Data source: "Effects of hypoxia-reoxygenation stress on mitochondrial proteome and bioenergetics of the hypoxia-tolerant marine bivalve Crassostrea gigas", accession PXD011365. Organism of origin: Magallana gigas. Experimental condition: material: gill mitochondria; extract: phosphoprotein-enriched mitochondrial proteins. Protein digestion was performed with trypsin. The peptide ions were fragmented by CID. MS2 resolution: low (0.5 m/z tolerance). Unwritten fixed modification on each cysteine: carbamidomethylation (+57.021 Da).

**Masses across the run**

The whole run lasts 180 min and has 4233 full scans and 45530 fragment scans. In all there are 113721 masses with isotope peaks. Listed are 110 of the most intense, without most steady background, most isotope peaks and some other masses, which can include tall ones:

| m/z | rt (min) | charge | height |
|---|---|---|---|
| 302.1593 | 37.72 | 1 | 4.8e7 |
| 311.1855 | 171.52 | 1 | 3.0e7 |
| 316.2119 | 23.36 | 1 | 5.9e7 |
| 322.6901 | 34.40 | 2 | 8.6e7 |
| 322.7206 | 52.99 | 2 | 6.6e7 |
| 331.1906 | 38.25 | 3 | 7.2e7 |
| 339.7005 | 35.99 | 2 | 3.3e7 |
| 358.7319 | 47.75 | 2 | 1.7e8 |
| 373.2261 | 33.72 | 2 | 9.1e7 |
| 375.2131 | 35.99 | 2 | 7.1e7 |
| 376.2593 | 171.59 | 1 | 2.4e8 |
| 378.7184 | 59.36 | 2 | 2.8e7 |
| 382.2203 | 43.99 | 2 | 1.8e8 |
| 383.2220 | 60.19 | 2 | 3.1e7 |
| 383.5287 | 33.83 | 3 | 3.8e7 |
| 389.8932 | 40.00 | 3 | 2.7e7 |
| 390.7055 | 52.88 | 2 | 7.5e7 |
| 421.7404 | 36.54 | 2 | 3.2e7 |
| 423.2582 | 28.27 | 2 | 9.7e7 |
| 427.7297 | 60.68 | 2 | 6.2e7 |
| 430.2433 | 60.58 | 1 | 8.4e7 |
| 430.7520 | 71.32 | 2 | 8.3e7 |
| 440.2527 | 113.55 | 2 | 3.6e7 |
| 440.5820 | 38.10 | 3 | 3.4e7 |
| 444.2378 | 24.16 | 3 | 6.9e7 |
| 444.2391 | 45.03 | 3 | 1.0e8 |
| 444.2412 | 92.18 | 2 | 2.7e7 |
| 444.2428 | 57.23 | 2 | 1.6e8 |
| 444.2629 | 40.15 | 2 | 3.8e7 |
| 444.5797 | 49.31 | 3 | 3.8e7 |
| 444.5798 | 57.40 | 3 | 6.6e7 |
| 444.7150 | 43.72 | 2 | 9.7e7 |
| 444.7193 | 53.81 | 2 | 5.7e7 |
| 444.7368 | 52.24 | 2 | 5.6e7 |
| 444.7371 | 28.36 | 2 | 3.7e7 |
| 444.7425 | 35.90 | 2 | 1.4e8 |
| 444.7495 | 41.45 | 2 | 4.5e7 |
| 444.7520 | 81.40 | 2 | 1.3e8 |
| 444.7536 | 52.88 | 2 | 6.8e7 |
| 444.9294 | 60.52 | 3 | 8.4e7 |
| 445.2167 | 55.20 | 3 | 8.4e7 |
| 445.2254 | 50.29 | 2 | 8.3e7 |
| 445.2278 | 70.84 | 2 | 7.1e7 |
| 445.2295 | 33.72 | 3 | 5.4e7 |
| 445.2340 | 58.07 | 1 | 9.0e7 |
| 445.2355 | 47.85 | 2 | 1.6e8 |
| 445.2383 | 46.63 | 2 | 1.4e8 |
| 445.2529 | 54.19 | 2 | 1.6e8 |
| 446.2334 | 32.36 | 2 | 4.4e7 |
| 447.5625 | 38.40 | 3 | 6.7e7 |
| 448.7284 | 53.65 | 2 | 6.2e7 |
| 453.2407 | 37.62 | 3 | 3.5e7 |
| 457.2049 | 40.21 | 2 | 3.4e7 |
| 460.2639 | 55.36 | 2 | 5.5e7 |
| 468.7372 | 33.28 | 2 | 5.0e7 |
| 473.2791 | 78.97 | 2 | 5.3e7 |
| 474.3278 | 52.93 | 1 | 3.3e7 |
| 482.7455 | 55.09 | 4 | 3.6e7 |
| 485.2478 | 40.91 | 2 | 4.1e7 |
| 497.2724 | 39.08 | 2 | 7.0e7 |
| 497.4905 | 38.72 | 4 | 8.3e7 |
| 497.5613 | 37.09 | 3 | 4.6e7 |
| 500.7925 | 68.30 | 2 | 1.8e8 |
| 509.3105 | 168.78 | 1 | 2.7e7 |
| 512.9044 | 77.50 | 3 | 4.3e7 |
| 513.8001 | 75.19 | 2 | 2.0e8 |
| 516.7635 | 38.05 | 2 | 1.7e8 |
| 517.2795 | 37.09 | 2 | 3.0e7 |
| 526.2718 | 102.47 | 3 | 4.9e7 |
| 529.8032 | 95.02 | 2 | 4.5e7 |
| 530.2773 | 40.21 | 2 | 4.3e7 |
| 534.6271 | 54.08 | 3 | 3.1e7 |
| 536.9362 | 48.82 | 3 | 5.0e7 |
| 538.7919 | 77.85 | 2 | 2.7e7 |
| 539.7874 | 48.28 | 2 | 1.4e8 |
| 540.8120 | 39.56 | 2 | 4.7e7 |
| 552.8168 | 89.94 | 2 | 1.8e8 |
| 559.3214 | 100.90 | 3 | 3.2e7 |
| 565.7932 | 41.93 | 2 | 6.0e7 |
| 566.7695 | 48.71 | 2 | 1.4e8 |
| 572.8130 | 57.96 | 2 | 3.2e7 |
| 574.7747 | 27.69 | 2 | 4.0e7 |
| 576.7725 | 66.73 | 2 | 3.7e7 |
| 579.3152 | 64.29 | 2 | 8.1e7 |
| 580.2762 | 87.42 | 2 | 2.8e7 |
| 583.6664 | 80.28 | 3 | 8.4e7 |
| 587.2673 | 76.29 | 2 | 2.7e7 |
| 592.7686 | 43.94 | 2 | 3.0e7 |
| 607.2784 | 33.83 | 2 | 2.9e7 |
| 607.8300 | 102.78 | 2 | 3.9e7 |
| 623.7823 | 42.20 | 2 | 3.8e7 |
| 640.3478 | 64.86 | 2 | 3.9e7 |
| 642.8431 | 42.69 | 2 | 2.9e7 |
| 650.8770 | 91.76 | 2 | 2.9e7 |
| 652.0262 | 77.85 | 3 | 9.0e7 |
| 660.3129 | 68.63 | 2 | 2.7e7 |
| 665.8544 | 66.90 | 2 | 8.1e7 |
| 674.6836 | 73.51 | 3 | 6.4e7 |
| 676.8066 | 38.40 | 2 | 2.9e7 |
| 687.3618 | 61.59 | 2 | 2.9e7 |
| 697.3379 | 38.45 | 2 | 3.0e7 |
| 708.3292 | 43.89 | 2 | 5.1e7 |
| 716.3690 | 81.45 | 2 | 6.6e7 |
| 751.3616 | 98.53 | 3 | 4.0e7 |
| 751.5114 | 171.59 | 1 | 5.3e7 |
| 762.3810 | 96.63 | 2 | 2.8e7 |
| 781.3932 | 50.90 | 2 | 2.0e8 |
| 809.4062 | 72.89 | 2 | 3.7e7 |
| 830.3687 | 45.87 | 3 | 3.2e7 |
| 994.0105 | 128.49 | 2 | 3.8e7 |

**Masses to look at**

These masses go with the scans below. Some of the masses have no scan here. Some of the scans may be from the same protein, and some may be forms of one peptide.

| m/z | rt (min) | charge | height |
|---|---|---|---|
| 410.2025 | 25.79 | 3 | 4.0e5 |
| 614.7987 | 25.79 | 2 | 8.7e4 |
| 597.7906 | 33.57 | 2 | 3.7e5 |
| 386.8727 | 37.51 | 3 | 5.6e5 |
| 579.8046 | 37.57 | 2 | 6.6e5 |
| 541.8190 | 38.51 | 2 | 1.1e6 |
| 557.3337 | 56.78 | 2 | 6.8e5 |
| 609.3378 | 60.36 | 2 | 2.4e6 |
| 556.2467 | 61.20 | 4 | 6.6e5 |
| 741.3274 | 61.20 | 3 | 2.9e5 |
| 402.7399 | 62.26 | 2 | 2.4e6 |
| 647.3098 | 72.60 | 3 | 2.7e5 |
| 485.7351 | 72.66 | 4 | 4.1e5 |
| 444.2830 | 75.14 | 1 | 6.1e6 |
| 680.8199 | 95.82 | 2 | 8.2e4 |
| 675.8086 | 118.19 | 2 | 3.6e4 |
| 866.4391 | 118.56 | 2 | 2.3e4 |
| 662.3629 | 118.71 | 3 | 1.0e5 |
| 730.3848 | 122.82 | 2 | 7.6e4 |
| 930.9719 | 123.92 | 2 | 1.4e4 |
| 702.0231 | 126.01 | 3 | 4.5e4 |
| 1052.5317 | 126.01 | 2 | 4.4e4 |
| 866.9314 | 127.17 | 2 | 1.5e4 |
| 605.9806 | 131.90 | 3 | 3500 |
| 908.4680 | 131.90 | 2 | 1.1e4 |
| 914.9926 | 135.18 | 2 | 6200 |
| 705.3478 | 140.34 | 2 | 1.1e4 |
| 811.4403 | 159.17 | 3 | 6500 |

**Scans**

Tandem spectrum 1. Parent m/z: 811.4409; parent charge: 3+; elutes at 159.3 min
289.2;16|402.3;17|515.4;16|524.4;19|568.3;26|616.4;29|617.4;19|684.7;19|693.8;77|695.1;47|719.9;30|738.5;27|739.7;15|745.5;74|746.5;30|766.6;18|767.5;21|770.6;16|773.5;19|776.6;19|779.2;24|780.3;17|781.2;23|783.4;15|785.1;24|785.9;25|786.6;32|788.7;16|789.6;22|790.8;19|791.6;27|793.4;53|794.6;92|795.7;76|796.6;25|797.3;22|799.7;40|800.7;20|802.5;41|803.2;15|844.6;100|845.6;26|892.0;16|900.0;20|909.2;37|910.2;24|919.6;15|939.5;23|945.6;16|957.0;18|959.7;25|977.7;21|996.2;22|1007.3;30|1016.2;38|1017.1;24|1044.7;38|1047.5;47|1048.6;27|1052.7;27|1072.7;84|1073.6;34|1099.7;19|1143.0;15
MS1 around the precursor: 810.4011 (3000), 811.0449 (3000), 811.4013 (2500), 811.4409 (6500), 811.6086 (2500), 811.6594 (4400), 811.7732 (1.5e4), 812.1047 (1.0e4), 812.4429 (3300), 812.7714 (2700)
Assignment: GSHVVPNDLQPMISLVETILNR
Reliability: 90%
Close rivals: none close
Fragment matches: 289.2 -> y_2; 402.3 -> y_3; 515.4 -> y_4; 616.4 -> y_5; 745.5 -> y_6; 1044.7 -> y_9; 693.8 -> y_12(2+); 1047.5 -> b_10; 524.4 -> b_10(2+); 695.1 -> b_13(2+); 738.5 -> b_14(2+); 909.2 -> b_17(2+); 959.7 -> b_18(2+); 1016.2 -> b_19(2+); 1072.7 -> b_20(2+); 900.0 -> b_17-18(2+); 1007.3 -> b_19-18(2+); 844.6 -> b_16(2+) or y_7; 919.6 -> b_9 or y_16-18(2+); 746.5 -> y_6+i; 1048.6 -> b_10+i

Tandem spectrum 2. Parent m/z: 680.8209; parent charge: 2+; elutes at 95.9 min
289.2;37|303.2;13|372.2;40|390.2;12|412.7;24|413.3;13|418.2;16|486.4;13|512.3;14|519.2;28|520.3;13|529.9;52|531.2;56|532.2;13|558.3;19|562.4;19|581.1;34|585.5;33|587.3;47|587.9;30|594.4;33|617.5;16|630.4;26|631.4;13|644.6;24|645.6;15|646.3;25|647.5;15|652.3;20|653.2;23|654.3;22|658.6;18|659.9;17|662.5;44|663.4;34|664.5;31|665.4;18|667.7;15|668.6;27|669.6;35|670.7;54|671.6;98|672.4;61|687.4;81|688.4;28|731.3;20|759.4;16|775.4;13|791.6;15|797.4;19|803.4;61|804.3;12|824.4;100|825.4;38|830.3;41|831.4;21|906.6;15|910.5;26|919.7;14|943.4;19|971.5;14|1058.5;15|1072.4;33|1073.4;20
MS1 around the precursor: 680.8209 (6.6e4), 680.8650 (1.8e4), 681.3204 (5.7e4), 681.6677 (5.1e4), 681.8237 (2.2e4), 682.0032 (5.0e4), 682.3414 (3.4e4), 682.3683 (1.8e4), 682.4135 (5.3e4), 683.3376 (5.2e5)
Assignment: (+42.01)-MESFHGVLENR
Reliability: 99%
Close rivals: none close
Fragment matches: 289.2 -> y_2; 418.2 -> y_3; 531.2 -> y_4; 630.4 -> y_5; 687.4 -> y_6; 824.4 -> y_7; 412.7 -> y_7(2+); 971.5 -> y_8; 486.4 -> y_8(2+); 1058.5 -> y_9; 529.9 -> y_9(2+); 594.4 -> y_10(2+); 303.2 -> b_2; 390.2 -> b_3; 731.3 -> b_6; 830.3 -> b_7; 943.4 -> b_8; 1072.4 -> b_9; 372.2 -> b_3-18; 519.2 -> b_4-18; 671.6 -> precursor-18(2+); 520.3 -> b_4-18+i; 532.2 -> y_4+i; 631.4 -> y_5+i; 688.4 -> y_6+i; 825.4 -> y_7+i; 831.4 -> b_7+i; 1073.4 -> b_9+i

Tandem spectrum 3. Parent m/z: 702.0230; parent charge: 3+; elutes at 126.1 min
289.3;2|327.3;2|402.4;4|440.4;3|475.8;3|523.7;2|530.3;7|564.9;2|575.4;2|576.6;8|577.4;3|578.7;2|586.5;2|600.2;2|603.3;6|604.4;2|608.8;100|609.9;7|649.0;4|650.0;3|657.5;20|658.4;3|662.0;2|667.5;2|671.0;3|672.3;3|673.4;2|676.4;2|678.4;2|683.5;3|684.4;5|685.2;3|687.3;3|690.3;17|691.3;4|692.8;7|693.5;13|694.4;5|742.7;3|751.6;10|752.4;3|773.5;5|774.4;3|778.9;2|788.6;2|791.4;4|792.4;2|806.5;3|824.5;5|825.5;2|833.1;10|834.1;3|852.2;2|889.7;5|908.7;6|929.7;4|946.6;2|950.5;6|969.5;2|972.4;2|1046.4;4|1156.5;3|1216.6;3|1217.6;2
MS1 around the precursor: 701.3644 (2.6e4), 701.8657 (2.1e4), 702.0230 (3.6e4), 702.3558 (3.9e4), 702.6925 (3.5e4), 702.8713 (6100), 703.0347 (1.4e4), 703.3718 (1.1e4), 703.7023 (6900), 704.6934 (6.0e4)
Assignment: VNLLYSTPSCYLYQLNR
Reliability: 99%
Close rivals: none close
Fragment matches: 530.3 -> y_4; 693.5 -> y_5; 806.5 -> y_6; 969.5 -> y_7; 1216.6 -> y_9; 608.8 -> y_9(2+); 657.5 -> y_10(2+); 751.6 -> y_12(2+); 833.1 -> y_13(2+); 327.3 -> b_3; 440.4 -> b_4; 603.3 -> b_5; 690.3 -> b_6; 791.4 -> b_7; 773.5 -> b_7-18; 604.4 -> b_5+i; 691.3 -> b_6+i; 694.4 -> y_5+i; 792.4 -> b_7+i; 1217.6 -> y_9+i

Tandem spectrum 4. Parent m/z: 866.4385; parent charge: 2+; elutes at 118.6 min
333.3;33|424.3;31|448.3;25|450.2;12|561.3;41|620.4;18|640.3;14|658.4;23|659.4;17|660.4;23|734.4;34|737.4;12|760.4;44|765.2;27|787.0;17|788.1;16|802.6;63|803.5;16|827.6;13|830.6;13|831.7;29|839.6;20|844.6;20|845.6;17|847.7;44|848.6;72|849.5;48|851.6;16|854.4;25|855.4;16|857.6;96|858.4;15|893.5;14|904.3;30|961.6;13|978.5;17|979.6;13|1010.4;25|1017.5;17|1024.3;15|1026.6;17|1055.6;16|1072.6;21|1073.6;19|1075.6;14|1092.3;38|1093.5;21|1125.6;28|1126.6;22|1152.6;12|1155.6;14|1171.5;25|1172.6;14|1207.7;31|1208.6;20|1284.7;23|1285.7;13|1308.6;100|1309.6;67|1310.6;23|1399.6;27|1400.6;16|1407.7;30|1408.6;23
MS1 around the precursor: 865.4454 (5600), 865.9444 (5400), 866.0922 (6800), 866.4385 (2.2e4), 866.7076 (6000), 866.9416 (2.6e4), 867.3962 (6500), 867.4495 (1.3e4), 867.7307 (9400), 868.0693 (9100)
Assignment: AGPVVTDNGNFVLDWK
Reliability: 99%
Close rivals: none close
Fragment matches: 333.3 -> y_2; 448.3 -> y_3; 561.3 -> y_4; 660.4 -> y_5; 978.5 -> y_8; 1092.3 -> y_9; 1207.7 -> y_10; 1308.6 -> y_11; 1407.7 -> y_12; 802.6 -> y_14(2+); 424.3 -> b_5; 640.3 -> b_7; 1072.6 -> b_11; 1171.5 -> b_12; 1284.7 -> b_13; 1399.6 -> b_14; 1075.6 -> y_9-17; 737.4 -> b_8-17; 1055.6 -> b_11-17; 857.6 -> precursor-18(2+); 979.6 -> y_8+i; 1093.5 -> y_9+i; 1172.6 -> b_12+i; 1208.6 -> y_10+i; 1285.7 -> b_13+i; 1309.6 -> y_11+i; 1400.6 -> b_14+i; 1408.6 -> y_12+i

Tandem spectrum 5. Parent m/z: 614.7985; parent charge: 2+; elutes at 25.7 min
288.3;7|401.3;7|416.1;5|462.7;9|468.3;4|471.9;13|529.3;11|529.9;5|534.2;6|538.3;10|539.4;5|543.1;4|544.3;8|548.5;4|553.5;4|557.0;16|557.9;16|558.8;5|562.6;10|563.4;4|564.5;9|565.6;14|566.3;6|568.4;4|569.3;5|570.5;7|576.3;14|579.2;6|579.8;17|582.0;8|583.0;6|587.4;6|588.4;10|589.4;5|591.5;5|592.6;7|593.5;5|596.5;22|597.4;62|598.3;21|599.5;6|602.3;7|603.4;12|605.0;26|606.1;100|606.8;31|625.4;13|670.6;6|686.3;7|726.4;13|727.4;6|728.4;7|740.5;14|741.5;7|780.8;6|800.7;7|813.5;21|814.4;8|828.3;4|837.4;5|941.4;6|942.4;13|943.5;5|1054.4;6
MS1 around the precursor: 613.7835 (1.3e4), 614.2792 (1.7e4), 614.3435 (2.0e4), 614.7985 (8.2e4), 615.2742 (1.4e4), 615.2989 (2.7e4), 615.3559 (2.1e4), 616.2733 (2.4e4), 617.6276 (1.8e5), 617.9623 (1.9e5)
Assignment: NGDESTSHILR
Reliability: 99%
Close rivals: none close
Fragment matches: 288.3 -> y_2; 401.3 -> y_3; 538.3 -> y_4; 625.4 -> y_5; 726.4 -> y_6; 813.5 -> y_7; 942.4 -> y_8; 471.9 -> y_8(2+); 529.3 -> y_9(2+); 416.1 -> b_4; 828.3 -> b_8; 941.4 -> b_9; 1054.4 -> b_10; 606.1 -> precursor-18(2+); 727.4 -> y_6+i; 814.4 -> y_7+i; 943.5 -> y_8+i

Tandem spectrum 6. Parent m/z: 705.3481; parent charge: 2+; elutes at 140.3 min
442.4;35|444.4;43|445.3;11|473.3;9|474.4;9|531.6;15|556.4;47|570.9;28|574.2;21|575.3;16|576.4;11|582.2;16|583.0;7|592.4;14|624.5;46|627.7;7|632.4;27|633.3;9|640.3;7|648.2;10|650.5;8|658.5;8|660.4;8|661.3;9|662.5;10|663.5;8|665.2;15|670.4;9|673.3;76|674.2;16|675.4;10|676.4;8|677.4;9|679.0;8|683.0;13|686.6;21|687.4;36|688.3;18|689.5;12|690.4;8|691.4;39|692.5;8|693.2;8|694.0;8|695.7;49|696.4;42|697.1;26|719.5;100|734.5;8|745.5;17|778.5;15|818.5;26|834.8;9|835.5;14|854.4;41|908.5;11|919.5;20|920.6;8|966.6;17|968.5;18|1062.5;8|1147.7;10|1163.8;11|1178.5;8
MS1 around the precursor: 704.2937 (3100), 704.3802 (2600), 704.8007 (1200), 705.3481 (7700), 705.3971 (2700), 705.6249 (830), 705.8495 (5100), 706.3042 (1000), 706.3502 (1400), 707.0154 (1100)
Assignment: (-17.03)-QFTMTVYNPLGR
Reliability: 99%
Close rivals: none close
Fragment matches: 442.4 -> y_4; 556.4 -> y_5; 719.5 -> y_6; 818.5 -> y_7; 919.5 -> y_8; 592.4 -> b_5; 691.4 -> b_6; 854.4 -> b_7; 968.5 -> b_8; 473.3 -> b_4-18; 673.3 -> b_6-18; 696.4 -> precursor-18(2+); 674.2 -> b_6-18+i; 692.5 -> b_6+i; 920.6 -> y_8+i

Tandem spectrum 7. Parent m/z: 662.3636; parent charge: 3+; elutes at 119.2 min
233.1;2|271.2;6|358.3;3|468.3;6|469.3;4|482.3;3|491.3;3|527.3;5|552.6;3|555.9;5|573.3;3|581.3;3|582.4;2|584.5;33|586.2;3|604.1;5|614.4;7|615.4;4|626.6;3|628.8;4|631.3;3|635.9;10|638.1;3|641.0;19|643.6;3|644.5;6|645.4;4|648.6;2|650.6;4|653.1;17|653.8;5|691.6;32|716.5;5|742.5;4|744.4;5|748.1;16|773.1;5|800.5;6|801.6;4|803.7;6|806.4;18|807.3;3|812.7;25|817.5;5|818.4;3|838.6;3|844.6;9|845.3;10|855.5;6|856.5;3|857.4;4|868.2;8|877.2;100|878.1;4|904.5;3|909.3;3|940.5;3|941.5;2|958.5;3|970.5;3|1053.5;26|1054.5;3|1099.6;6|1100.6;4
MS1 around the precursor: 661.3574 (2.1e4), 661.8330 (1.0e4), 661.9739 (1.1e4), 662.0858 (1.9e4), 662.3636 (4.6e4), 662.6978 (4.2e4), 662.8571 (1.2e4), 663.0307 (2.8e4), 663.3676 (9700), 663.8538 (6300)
Assignment: TMEELTLGANLPLADLKR
Reliability: 90%
Close rivals: none close
Fragment matches: 555.9 -> y_10(2+); 584.5 -> y_11(2+); 641.0 -> y_12(2+); 691.6 -> y_13(2+); 748.1 -> y_14(2+); 877.2 -> y_16(2+); 233.1 -> b_2; 491.3 -> b_4; 604.1 -> b_5; 635.9 -> b_12(2+); 868.2 -> y_16-18(2+); 586.2 -> b_5-18; 857.4 -> b_8-18; 812.7 -> y_15(2+) or y_7

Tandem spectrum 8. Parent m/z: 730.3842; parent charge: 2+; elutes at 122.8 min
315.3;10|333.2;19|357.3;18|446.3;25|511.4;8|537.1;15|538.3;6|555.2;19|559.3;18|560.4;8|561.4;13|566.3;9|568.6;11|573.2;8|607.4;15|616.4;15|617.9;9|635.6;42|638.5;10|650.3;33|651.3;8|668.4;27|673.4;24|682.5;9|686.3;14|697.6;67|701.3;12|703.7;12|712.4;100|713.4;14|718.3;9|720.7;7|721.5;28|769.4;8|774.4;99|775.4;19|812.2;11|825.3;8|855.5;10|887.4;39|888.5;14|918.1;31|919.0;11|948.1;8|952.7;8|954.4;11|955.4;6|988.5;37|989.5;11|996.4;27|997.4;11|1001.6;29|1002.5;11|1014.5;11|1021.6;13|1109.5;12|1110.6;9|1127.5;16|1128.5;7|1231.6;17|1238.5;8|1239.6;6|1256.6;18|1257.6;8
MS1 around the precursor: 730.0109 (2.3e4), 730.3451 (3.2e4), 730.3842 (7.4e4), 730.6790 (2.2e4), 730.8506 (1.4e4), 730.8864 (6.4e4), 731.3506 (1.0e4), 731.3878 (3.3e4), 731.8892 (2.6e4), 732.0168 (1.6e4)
Assignment: EVDQTITNILEGK
Reliability: 99%
Close rivals: none close
Fragment matches: 333.2 -> y_3; 446.3 -> y_4; 559.3 -> y_5; 673.4 -> y_6; 774.4 -> y_7; 887.4 -> y_8; 988.5 -> y_9; 1231.6 -> y_11; 616.4 -> y_11(2+); 573.2 -> b_5; 686.3 -> b_6; 1014.5 -> b_9; 1127.5 -> b_10; 1256.6 -> b_11; 555.2 -> b_5-18; 668.4 -> b_6-18; 769.4 -> b_7-18; 996.4 -> b_9-18; 1109.5 -> b_10-18; 1238.5 -> b_11-18; 721.5 -> precursor-18(2+); 560.4 -> y_5+i; 775.4 -> y_7+i; 888.5 -> y_8+i; 989.5 -> y_9+i; 1128.5 -> b_10+i; 1257.6 -> b_11+i

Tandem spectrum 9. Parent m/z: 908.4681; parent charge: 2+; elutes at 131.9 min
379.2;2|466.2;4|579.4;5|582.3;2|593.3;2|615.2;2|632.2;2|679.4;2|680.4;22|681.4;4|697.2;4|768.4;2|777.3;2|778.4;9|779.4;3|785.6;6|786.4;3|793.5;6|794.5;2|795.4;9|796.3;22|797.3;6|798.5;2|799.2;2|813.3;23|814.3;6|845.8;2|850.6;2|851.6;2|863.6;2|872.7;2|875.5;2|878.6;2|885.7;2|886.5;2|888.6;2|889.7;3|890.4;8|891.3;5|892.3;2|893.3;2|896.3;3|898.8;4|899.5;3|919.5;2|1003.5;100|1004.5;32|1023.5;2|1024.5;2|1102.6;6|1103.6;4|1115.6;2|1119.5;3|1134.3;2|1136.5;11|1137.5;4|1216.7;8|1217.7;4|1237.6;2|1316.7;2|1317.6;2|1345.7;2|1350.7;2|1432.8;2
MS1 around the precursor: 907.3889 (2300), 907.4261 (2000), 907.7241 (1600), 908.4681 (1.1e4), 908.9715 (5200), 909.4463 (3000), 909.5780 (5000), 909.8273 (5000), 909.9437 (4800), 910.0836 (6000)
Assignment: GYYSENVPLITLSGFR
Reliability: 99%
Close rivals: none close
Fragment matches: 379.2 -> y_3; 466.2 -> y_4; 579.4 -> y_5; 680.4 -> y_6; 793.5 -> y_7; 1003.5 -> y_9; 1102.6 -> y_10; 1216.7 -> y_11; 1432.8 -> y_13; 813.3 -> b_7; 1023.5 -> b_9; 1136.5 -> b_10; 1237.6 -> b_11; 1350.7 -> b_12; 582.3 -> b_5-18; 697.2 -> b_6-17; 795.4 -> b_7-18; 796.3 -> b_7-17; 893.3 -> b_8-17; 1119.5 -> b_10-17; 899.5 -> precursor-18(2+); 681.4 -> y_6+i; 794.5 -> y_7+i; 797.3 -> b_7-17+i; 814.3 -> b_7+i; 1004.5 -> y_9+i; 1024.5 -> b_9+i; 1103.6 -> y_10+i; 1137.5 -> b_10+i; 1217.7 -> y_11+i

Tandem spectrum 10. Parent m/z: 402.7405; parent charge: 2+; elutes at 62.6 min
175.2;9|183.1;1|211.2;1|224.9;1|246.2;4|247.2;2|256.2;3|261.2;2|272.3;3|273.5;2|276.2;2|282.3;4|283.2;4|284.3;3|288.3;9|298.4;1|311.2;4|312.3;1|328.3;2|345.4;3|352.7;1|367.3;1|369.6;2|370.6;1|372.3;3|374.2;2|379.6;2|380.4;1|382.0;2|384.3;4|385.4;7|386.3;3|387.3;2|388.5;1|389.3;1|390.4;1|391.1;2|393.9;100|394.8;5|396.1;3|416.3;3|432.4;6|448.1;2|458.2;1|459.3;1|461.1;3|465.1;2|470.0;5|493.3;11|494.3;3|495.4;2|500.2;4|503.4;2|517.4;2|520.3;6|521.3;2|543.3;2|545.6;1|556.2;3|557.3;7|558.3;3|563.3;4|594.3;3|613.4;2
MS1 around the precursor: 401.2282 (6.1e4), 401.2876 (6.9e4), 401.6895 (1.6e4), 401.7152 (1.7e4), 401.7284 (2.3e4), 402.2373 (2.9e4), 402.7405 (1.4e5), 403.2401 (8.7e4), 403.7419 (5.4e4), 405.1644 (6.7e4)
Assignment: no reliable match

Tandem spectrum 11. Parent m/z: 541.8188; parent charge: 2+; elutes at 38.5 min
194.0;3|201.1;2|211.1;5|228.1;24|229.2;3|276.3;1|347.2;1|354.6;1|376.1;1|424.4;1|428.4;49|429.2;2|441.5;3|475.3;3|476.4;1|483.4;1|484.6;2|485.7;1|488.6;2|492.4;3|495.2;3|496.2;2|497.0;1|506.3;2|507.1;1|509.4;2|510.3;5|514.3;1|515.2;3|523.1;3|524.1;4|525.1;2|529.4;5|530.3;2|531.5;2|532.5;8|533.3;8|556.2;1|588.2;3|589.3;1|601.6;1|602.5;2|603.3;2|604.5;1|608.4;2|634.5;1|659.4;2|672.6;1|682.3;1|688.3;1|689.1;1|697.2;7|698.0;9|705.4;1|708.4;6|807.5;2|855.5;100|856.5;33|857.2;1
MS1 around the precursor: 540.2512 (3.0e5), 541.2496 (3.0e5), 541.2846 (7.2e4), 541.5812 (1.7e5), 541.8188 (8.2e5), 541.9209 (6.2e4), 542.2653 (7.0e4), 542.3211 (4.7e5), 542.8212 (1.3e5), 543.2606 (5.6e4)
Assignment: VQPVALQATR
Reliability: 99%
Close rivals: none close
Fragment matches: 475.3 -> y_4; 588.2 -> y_5; 659.4 -> y_6; 855.5 -> y_8; 428.4 -> y_8(2+); 492.4 -> y_9(2+); 228.1 -> b_2; 495.2 -> b_5; 211.1 -> b_2-17; 476.4 -> y_4+i; 589.3 -> y_5+i; 856.5 -> y_8+i

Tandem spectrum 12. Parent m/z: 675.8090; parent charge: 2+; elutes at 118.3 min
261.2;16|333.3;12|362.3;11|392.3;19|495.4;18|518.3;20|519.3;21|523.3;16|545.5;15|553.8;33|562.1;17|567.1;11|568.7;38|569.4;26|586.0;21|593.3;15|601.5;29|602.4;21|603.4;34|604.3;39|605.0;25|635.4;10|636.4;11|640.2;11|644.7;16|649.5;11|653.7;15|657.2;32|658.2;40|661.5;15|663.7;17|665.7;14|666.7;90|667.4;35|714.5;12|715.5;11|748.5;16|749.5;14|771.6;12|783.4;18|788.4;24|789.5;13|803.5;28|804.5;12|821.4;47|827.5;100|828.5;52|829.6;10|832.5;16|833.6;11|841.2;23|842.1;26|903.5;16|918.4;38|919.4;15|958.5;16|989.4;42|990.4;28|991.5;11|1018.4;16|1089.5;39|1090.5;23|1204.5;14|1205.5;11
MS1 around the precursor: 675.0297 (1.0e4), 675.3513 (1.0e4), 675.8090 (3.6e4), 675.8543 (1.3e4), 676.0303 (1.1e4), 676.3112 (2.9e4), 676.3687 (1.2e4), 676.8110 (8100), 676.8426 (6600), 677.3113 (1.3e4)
Assignment: (+42.01)-TAFADHFWGEK
Reliability: 99%
Close rivals: none close
Fragment matches: 333.3 -> y_3; 519.3 -> y_4; 803.5 -> y_6; 918.4 -> y_7; 989.4 -> y_8; 495.4 -> y_8(2+); 568.7 -> y_9(2+); 604.3 -> y_10(2+); 362.3 -> b_3; 832.5 -> b_7; 1018.4 -> b_8; 1204.5 -> b_10; 804.5 -> y_6+i; 833.6 -> b_7+i; 919.4 -> y_7+i; 990.4 -> y_8+i; 1205.5 -> b_10+i

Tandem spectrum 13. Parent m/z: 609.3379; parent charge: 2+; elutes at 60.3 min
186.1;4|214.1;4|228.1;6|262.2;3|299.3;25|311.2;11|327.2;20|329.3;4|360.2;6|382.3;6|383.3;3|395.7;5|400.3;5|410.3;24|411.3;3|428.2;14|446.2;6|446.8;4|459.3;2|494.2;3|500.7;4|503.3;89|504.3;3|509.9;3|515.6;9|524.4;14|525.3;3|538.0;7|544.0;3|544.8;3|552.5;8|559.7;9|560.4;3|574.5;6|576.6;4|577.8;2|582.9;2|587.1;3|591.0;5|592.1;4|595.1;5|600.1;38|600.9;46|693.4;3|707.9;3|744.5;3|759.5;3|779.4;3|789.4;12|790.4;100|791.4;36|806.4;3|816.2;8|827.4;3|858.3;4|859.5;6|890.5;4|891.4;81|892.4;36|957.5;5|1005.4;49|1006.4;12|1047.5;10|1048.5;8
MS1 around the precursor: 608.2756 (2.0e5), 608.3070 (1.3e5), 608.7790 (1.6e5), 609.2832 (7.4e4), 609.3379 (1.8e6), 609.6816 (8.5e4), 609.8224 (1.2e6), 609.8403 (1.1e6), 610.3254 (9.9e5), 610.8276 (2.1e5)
Assignment: VAGVTPSFVANR
Reliability: 99%
Close rivals: none close
Fragment matches: 360.2 -> y_3; 459.3 -> y_4; 693.4 -> y_6; 790.4 -> y_7; 395.7 -> y_7(2+); 891.4 -> y_8; 446.2 -> y_8(2+); 1047.5 -> y_10; 524.4 -> y_10(2+); 559.7 -> y_11(2+); 228.1 -> b_3; 327.2 -> b_4; 428.2 -> b_5; 525.3 -> b_6; 759.5 -> b_8; 410.3 -> b_5-18; 299.3 -> a_4; 400.3 -> a_5; 600.1 -> precursor-18(2+); 791.4 -> y_7+i; 892.4 -> y_8+i; 1048.5 -> y_10+i

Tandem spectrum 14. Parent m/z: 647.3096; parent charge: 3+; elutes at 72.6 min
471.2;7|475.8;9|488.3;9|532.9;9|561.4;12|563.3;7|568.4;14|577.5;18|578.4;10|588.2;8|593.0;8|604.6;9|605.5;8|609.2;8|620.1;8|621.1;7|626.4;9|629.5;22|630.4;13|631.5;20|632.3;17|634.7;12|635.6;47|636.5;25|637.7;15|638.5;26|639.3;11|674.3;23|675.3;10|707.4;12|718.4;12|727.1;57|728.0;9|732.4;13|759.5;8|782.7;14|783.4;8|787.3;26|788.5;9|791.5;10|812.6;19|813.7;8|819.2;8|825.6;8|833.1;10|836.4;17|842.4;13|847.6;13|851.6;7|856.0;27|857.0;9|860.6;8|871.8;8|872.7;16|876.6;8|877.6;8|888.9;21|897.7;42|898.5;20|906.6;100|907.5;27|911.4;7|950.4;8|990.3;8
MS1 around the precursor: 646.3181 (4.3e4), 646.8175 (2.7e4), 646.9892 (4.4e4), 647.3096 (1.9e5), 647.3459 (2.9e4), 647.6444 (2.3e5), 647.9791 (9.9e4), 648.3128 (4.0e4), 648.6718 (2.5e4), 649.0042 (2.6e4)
Assignment: KTEEPFSGNYLNHFEK
Reliability: 99%
Close rivals: none close
Fragment matches: 674.3 -> y_5; 787.3 -> y_6; 950.4 -> y_7; 532.9 -> y_8(2+); 561.4 -> y_9(2+); 727.1 -> y_12(2+); 791.5 -> y_13(2+); 856.0 -> y_14(2+); 906.6 -> y_15(2+); 488.3 -> b_4; 732.4 -> b_6; 876.6 -> b_8; 990.3 -> b_9; 577.5 -> b_10(2+); 759.5 -> b_13(2+); 833.1 -> b_14(2+); 897.7 -> b_15(2+); 471.2 -> b_4-17; 675.3 -> y_5+i; 788.5 -> y_6+i

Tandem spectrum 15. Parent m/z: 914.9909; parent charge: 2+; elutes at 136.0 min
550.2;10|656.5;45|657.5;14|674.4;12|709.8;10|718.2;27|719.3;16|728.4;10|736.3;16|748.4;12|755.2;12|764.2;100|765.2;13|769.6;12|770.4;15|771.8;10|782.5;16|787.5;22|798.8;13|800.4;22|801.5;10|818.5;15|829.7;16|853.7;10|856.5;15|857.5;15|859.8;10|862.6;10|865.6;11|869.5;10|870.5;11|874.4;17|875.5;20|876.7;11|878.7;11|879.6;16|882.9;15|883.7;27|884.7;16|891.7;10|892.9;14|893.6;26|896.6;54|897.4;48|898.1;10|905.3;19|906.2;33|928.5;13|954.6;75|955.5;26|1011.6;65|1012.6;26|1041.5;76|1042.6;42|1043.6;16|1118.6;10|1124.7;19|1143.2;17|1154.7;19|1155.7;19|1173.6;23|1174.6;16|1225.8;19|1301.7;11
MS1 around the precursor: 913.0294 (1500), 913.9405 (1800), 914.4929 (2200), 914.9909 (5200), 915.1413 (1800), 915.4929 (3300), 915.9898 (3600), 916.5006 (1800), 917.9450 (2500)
Assignment: TMEELTLGANLPLADLK
Reliability: 99%
Close rivals: none close
Fragment matches: 656.5 -> y_6; 769.6 -> y_7; 883.7 -> y_8; 954.6 -> y_9; 1011.6 -> y_10; 1124.7 -> y_11; 1225.8 -> y_12; 818.5 -> b_7; 875.5 -> b_8; 1173.6 -> b_11; 865.6 -> y_8-18; 800.4 -> b_7-18; 857.5 -> b_8-18; 928.5 -> b_9-18; 1155.7 -> b_11-18; 906.2 -> precursor-18(2+); 657.5 -> y_6+i; 801.5 -> b_7-18+i; 876.7 -> b_8+i; 884.7 -> y_8+i; 955.5 -> y_9+i; 1012.6 -> y_10+i; 1174.6 -> b_11+i

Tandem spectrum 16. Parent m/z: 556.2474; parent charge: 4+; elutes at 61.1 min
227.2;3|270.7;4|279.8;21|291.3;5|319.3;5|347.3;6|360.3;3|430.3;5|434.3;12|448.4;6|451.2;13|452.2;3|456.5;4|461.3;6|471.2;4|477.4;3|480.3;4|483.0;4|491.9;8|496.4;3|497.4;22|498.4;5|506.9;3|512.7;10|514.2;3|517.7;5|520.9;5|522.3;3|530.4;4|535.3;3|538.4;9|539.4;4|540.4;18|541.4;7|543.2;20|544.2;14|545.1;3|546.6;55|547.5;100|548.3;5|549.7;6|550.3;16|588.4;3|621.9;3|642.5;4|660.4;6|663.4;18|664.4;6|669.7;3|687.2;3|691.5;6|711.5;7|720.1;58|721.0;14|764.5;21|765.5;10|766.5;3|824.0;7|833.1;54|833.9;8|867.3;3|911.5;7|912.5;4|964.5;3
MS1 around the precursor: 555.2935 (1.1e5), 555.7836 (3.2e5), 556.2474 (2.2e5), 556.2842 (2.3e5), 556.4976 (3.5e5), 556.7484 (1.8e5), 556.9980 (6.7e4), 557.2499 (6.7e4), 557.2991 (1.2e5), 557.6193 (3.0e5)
Assignment: NCDAHLGHVFDDGPEPTGQR
Reliability: 90%
Close rivals: none close
Fragment matches: 360.3 -> y_3; 279.8 -> y_5(2+); 687.2 -> y_6; 720.1 -> b_13(2+); 512.7 -> b_14(3+); 833.1 -> b_15(2+); 540.4 -> y_5-18

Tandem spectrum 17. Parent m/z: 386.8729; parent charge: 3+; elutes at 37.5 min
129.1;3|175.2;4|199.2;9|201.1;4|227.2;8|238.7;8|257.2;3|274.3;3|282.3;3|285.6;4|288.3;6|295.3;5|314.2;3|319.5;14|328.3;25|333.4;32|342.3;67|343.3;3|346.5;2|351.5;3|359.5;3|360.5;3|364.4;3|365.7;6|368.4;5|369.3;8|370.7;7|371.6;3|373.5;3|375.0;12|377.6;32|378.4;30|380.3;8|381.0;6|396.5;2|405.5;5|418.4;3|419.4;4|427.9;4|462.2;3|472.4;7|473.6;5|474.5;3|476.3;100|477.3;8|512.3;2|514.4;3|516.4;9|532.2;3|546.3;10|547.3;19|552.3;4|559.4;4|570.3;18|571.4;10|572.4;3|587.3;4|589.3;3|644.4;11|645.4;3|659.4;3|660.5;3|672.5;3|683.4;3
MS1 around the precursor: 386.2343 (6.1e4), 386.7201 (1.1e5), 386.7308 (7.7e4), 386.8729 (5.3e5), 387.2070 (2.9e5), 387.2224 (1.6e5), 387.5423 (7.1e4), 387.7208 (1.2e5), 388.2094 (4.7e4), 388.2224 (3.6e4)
Assignment: RPDNSIGMIR
Reliability: 99%
Close rivals: none close
Fragment matches: 175.2 -> y_1; 288.3 -> y_2; 419.4 -> y_3; 476.3 -> y_4; 238.7 -> y_4(2+); 589.3 -> y_5; 369.3 -> b_3; 570.3 -> b_5; 683.4 -> b_6; 342.3 -> b_6(2+); 333.4 -> b_6-18(2+); 477.3 -> y_4+i

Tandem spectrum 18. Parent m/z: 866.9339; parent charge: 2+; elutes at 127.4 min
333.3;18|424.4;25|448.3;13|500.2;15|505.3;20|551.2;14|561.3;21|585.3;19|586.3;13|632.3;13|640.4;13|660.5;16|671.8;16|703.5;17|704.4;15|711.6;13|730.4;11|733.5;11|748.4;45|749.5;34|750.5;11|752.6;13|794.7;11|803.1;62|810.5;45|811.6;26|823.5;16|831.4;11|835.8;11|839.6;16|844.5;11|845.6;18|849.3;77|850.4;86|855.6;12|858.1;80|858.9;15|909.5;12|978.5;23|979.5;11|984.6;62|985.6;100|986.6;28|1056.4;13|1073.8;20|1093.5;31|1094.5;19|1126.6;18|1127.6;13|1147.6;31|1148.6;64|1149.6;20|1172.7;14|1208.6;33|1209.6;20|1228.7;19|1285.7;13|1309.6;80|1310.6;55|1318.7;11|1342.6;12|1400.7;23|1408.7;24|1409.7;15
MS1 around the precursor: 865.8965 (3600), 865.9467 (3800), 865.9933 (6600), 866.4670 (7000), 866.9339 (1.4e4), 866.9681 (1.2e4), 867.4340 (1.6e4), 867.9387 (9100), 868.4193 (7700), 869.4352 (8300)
Relative to scan 4, this peptide measures about 0.99 Da heavier. Recurring here: scan 4's b_5, b_7, y_2, y_3, y_4, y_5, y_8 and y_14(2+).
Assignment: AGPVVTDN(+0.98)GNFVLDWK
Reliability: 85%
Close rivals: AGPVVTDNGN(+0.98)FVLDWK (confidence 15%)
Same sequence; the site is what is uncertain.
Fragment matches, assuming the first: 333.3 -> y_2; 448.3 -> y_3; 561.3 -> y_4; 660.5 -> y_5; 978.5 -> y_8; 1093.5 -> y_9; 1208.6 -> y_10; 1309.6 -> y_11; 1408.7 -> y_12; 803.1 -> y_14(2+); 831.4 -> y_15(2+); 424.4 -> b_5; 640.4 -> b_7; 1172.7 -> b_12; 1285.7 -> b_13; 1400.7 -> b_14; 1056.4 -> b_11-17; 858.1 -> precursor-18(2+); 979.5 -> y_8+i; 1094.5 -> y_9+i; 1209.6 -> y_10+i; 1310.6 -> y_11+i; 1409.7 -> y_12+i

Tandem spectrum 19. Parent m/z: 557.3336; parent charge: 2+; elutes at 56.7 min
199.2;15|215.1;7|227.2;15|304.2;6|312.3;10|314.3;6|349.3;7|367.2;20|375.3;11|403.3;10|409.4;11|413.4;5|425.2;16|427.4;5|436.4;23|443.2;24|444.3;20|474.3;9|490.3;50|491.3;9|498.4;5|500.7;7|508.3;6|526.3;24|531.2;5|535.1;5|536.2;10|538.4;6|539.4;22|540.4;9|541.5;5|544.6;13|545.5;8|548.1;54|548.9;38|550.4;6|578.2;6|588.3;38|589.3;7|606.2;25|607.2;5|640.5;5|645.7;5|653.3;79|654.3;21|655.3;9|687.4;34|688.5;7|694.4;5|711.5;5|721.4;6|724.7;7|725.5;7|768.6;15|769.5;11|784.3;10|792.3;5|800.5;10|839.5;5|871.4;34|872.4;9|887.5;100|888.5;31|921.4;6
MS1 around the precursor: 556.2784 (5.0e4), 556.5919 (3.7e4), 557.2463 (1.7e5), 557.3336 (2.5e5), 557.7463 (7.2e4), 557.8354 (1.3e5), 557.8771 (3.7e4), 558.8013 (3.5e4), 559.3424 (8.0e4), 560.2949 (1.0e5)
Assignment: LISLVNAQQK
Reliability: 99%
Close rivals: none close
Fragment matches: 403.3 -> y_3; 474.3 -> y_4; 588.3 -> y_5; 687.4 -> y_6; 800.5 -> y_7; 887.5 -> y_8; 500.7 -> y_9(2+); 227.2 -> b_2; 314.3 -> b_3; 427.4 -> b_4; 526.3 -> b_5; 640.5 -> b_6; 711.5 -> b_7; 839.5 -> b_8; 409.4 -> b_4-18; 508.3 -> b_5-18; 694.4 -> b_7-17; 199.2 -> a_2; 498.4 -> a_5; 548.1 -> precursor-18(2+); 589.3 -> y_5+i; 688.5 -> y_6+i; 888.5 -> y_8+i

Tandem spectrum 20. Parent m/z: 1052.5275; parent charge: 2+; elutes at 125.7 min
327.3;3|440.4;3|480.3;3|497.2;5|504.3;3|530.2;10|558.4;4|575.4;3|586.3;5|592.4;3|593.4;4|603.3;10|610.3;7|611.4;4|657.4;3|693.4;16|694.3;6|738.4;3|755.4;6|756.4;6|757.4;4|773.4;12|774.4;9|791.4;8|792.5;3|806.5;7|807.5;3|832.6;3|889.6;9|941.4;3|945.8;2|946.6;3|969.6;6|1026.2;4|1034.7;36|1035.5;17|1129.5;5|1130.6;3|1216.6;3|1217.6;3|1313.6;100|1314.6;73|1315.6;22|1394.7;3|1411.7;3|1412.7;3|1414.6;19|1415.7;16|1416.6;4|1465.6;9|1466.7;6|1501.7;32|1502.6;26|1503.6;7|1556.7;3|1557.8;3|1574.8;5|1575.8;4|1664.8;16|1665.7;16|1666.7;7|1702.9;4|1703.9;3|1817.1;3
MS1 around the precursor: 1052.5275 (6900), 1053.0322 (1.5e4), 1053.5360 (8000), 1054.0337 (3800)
The same neutral mass as scan 3, in a different charge state and at about the same time. Shared peaks include scan 3's b_5, b_7, y_4, y_5, y_6, y_7, y_9 and y_10(2+).
Assignment: VNLLYSTPSCYLYQLNR
Reliability: 99%
Close rivals: none close
Fragment matches: 530.2 -> y_4; 693.4 -> y_5; 806.5 -> y_6; 969.6 -> y_7; 1129.5 -> y_8; 1216.6 -> y_9; 1313.6 -> y_10; 657.4 -> y_10(2+); 1414.6 -> y_11; 1501.7 -> y_12; 1664.8 -> y_13; 889.6 -> y_14(2+); 327.3 -> b_3; 440.4 -> b_4; 603.3 -> b_5; 791.4 -> b_7; 1411.7 -> b_12; 1574.8 -> b_13; 1702.9 -> b_14; 586.3 -> b_5-17; 773.4 -> b_7-18; 1394.7 -> b_12-17; 1556.7 -> b_13-18; 1557.8 -> b_13-17; 575.4 -> a_5; 694.3 -> y_5+i; 792.5 -> b_7+i; 807.5 -> y_6+i; 1130.6 -> y_8+i; 1314.6 -> y_10+i; 1412.7 -> b_12+i; 1415.7 -> y_11+i; 1502.6 -> y_12+i; 1575.8 -> b_13+i; 1665.7 -> y_13+i; 1703.9 -> b_14+i

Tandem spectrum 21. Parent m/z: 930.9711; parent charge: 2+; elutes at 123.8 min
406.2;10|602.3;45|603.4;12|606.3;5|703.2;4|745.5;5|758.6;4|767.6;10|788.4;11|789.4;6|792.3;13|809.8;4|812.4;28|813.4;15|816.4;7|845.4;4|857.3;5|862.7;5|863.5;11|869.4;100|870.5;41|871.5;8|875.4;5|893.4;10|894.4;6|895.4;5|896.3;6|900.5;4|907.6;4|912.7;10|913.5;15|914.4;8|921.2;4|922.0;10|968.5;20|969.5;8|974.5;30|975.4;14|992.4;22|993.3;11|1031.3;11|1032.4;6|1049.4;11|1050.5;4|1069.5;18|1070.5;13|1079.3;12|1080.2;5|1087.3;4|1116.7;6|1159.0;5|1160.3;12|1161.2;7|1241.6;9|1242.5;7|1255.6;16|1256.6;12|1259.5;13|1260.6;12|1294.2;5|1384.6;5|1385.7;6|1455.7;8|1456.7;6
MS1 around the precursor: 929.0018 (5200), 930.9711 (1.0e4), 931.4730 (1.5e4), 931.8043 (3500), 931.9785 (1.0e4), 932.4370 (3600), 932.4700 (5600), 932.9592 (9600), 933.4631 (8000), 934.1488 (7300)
Assignment: YAELEWTVGPIPVSDGK
Reliability: 99%
Close rivals: none close
Fragment matches: 406.2 -> y_4; 602.3 -> y_6; 812.4 -> y_8; 869.4 -> y_9; 968.5 -> y_10; 1069.5 -> y_11; 1255.6 -> y_12; 1384.6 -> y_13; 606.3 -> b_5; 792.3 -> b_6; 893.4 -> b_7; 992.4 -> b_8; 1049.4 -> b_9; 1259.5 -> b_11; 1455.7 -> b_13; 875.4 -> b_7-18; 974.5 -> b_8-18; 1031.3 -> b_9-18; 1241.6 -> b_11-18; 922.0 -> precursor-18(2+); 603.4 -> y_6+i; 813.4 -> y_8+i; 870.5 -> y_9+i; 894.4 -> b_7+i; 969.5 -> y_10+i; 975.4 -> b_8-18+i; 993.3 -> b_8+i; 1032.4 -> b_9-18+i; 1050.5 -> b_9+i; 1070.5 -> y_11+i; 1242.5 -> b_11-18+i; 1256.6 -> y_12+i; 1260.6 -> b_11+i; 1456.7 -> b_13+i

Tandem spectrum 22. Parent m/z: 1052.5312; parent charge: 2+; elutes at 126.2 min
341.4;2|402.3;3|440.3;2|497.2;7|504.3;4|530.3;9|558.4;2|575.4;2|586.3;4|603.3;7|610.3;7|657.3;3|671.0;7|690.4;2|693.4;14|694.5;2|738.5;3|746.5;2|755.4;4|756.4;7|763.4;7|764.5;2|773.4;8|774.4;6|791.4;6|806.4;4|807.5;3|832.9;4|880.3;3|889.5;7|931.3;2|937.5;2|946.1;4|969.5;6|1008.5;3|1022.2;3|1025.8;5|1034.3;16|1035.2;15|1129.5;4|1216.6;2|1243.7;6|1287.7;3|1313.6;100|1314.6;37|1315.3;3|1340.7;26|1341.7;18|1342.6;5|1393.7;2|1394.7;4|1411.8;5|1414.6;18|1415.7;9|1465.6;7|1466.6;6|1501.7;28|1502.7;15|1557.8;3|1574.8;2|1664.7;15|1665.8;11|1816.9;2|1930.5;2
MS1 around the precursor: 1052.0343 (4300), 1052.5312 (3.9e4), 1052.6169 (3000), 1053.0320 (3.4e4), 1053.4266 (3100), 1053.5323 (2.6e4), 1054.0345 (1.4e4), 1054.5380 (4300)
The same neutral mass as scan 3, at another charge and at about the same time. Recurring here: scan 3's b_7, y_4, y_5, y_6, y_7, y_9, y_10(2+) and y_13(2+).
Assignment: VNLLYSTPSCYLYQLNR
Reliability: 99%
Close rivals: none close
Fragment matches: 402.3 -> y_3; 530.3 -> y_4; 693.4 -> y_5; 806.4 -> y_6; 969.5 -> y_7; 1129.5 -> y_8; 1216.6 -> y_9; 1313.6 -> y_10; 657.3 -> y_10(2+); 1414.6 -> y_11; 1501.7 -> y_12; 1664.7 -> y_13; 832.9 -> y_13(2+); 889.5 -> y_14(2+); 946.1 -> y_15(2+); 440.3 -> b_4; 603.3 -> b_5; 690.4 -> b_6; 791.4 -> b_7; 1411.8 -> b_12; 1574.8 -> b_13; 586.3 -> b_5-17; 773.4 -> b_7-18; 1393.7 -> b_12-18; 1394.7 -> b_12-17; 1557.8 -> b_13-17; 575.4 -> a_5; 763.4 -> a_7; 694.5 -> y_5+i; 807.5 -> y_6+i; 1314.6 -> y_10+i; 1415.7 -> y_11+i; 1502.7 -> y_12+i; 1665.8 -> y_13+i

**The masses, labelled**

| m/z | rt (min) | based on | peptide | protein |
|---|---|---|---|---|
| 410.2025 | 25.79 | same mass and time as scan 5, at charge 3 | NGDESTSHILR | Peptide-methionine (R)-S-oxide reductase (K1RFH8) |
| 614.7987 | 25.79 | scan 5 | NGDESTSHILR | Peptide-methionine (R)-S-oxide reductase (K1RFH8) |
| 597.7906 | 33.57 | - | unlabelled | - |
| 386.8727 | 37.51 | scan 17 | RPDNSIGMIR | Peptide-methionine (R)-S-oxide reductase (K1RFH8) |
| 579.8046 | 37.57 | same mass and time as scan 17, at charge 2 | RPDNSIGMIR | Peptide-methionine (R)-S-oxide reductase (K1RFH8) |
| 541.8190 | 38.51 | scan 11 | VQPVALQATR | Centromere protein J (K1RMM6) |
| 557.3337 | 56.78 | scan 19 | LISLVNAQQK | Alpha-mannosidase (A0A8W8ILW0) |
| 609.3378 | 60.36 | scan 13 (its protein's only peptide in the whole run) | VAGVTPSFVANR | Stimulator of interferon genes protein (A0A8W8KXC5) (rests on one peptide) |
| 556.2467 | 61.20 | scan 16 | NCDAHLGHVFDDGPEPTGQR | Peptide-methionine (R)-S-oxide reductase (K1RFH8) |
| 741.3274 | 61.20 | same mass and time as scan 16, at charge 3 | NCDAHLGHVFDDGPEPTGQR | Peptide-methionine (R)-S-oxide reductase (K1RFH8) |
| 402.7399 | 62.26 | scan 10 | unlabelled | - |
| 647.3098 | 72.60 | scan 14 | KTEEPFSGNYLNHFEK | Peptide-methionine (R)-S-oxide reductase (K1RFH8) |
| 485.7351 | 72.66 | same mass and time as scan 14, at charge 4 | KTEEPFSGNYLNHFEK | Peptide-methionine (R)-S-oxide reductase (K1RFH8) |
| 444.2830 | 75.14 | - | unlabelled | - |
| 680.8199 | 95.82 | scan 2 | (+42.01)-MESFHGVLENR | Apple domain-containing protein (A0A8W8M2Z3) |
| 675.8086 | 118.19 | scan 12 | (+42.01)-TAFADHFWGEK | FCH domain only protein 2 (A0A8W8MYP8) |
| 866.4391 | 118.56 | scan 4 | AGPVVTDNGNFVLDWK | ribose-5-phosphate isomerase (A0A8W8KSF1) |
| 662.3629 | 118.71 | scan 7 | TMEELTLGANLPLADLKR | Alpha-mannosidase (A0A8W8ILW0) |
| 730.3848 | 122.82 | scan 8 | EVDQTITNILEGK | Centromere protein J (K1RMM6) |
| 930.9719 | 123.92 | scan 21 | YAELEWTVGPIPVSDGK | a variant or close relative of Alpha-mannosidase (A0A8W8ILW0) |
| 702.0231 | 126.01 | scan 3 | VNLLYSTPSCYLYQLNR | Alpha-mannosidase (A0A8W8ILW0) |
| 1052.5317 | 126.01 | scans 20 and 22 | VNLLYSTPSCYLYQLNR | Alpha-mannosidase (A0A8W8ILW0) |
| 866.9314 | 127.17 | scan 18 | AGPVVTDN(+0.98)GNFVLDWK (site uncertain) | ribose-5-phosphate isomerase (A0A8W8KSF1) |
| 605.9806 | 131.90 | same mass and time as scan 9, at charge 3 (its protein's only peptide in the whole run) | GYYSENVPLITLSGFR | C1q domain-containing protein (A0A8W8J7H6) (rests on one peptide) |
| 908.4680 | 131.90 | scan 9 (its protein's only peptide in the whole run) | GYYSENVPLITLSGFR | C1q domain-containing protein (A0A8W8J7H6) (rests on one peptide) |
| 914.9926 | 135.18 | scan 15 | TMEELTLGANLPLADLK | Alpha-mannosidase (A0A8W8ILW0) |
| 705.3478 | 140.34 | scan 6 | (-17.03)-QFTMTVYNPLGR | Alpha-mannosidase (A0A8W8ILW0) |
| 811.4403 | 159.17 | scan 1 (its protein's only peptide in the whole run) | GSHVVPNDLQPMISLVETILNR | protein-tyrosine-phosphatase (A0A8W8MI26) (rests on one peptide) |

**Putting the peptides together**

- Scans 3, 6, 7, 15, 19, 20, 21 and 22: 6 peptides of Alpha-mannosidase (A0A8W8ILW0, Magallana gigas) or of its close relatives.
- Scans 5, 14, 16 and 17: 4 peptides of Peptide-methionine (R)-S-oxide reductase (CGI_10023132, K1RFH8, Magallana gigas). These scans cover residues 82-97, 133-153 and 160-179 of its 194 residues.
- Scans 8 and 11: 2 peptides of Centromere protein J (CGI_10028831, K1RMM6, Magallana gigas). These scans cover residues 109-118 and 259-271 of its 1809 residues.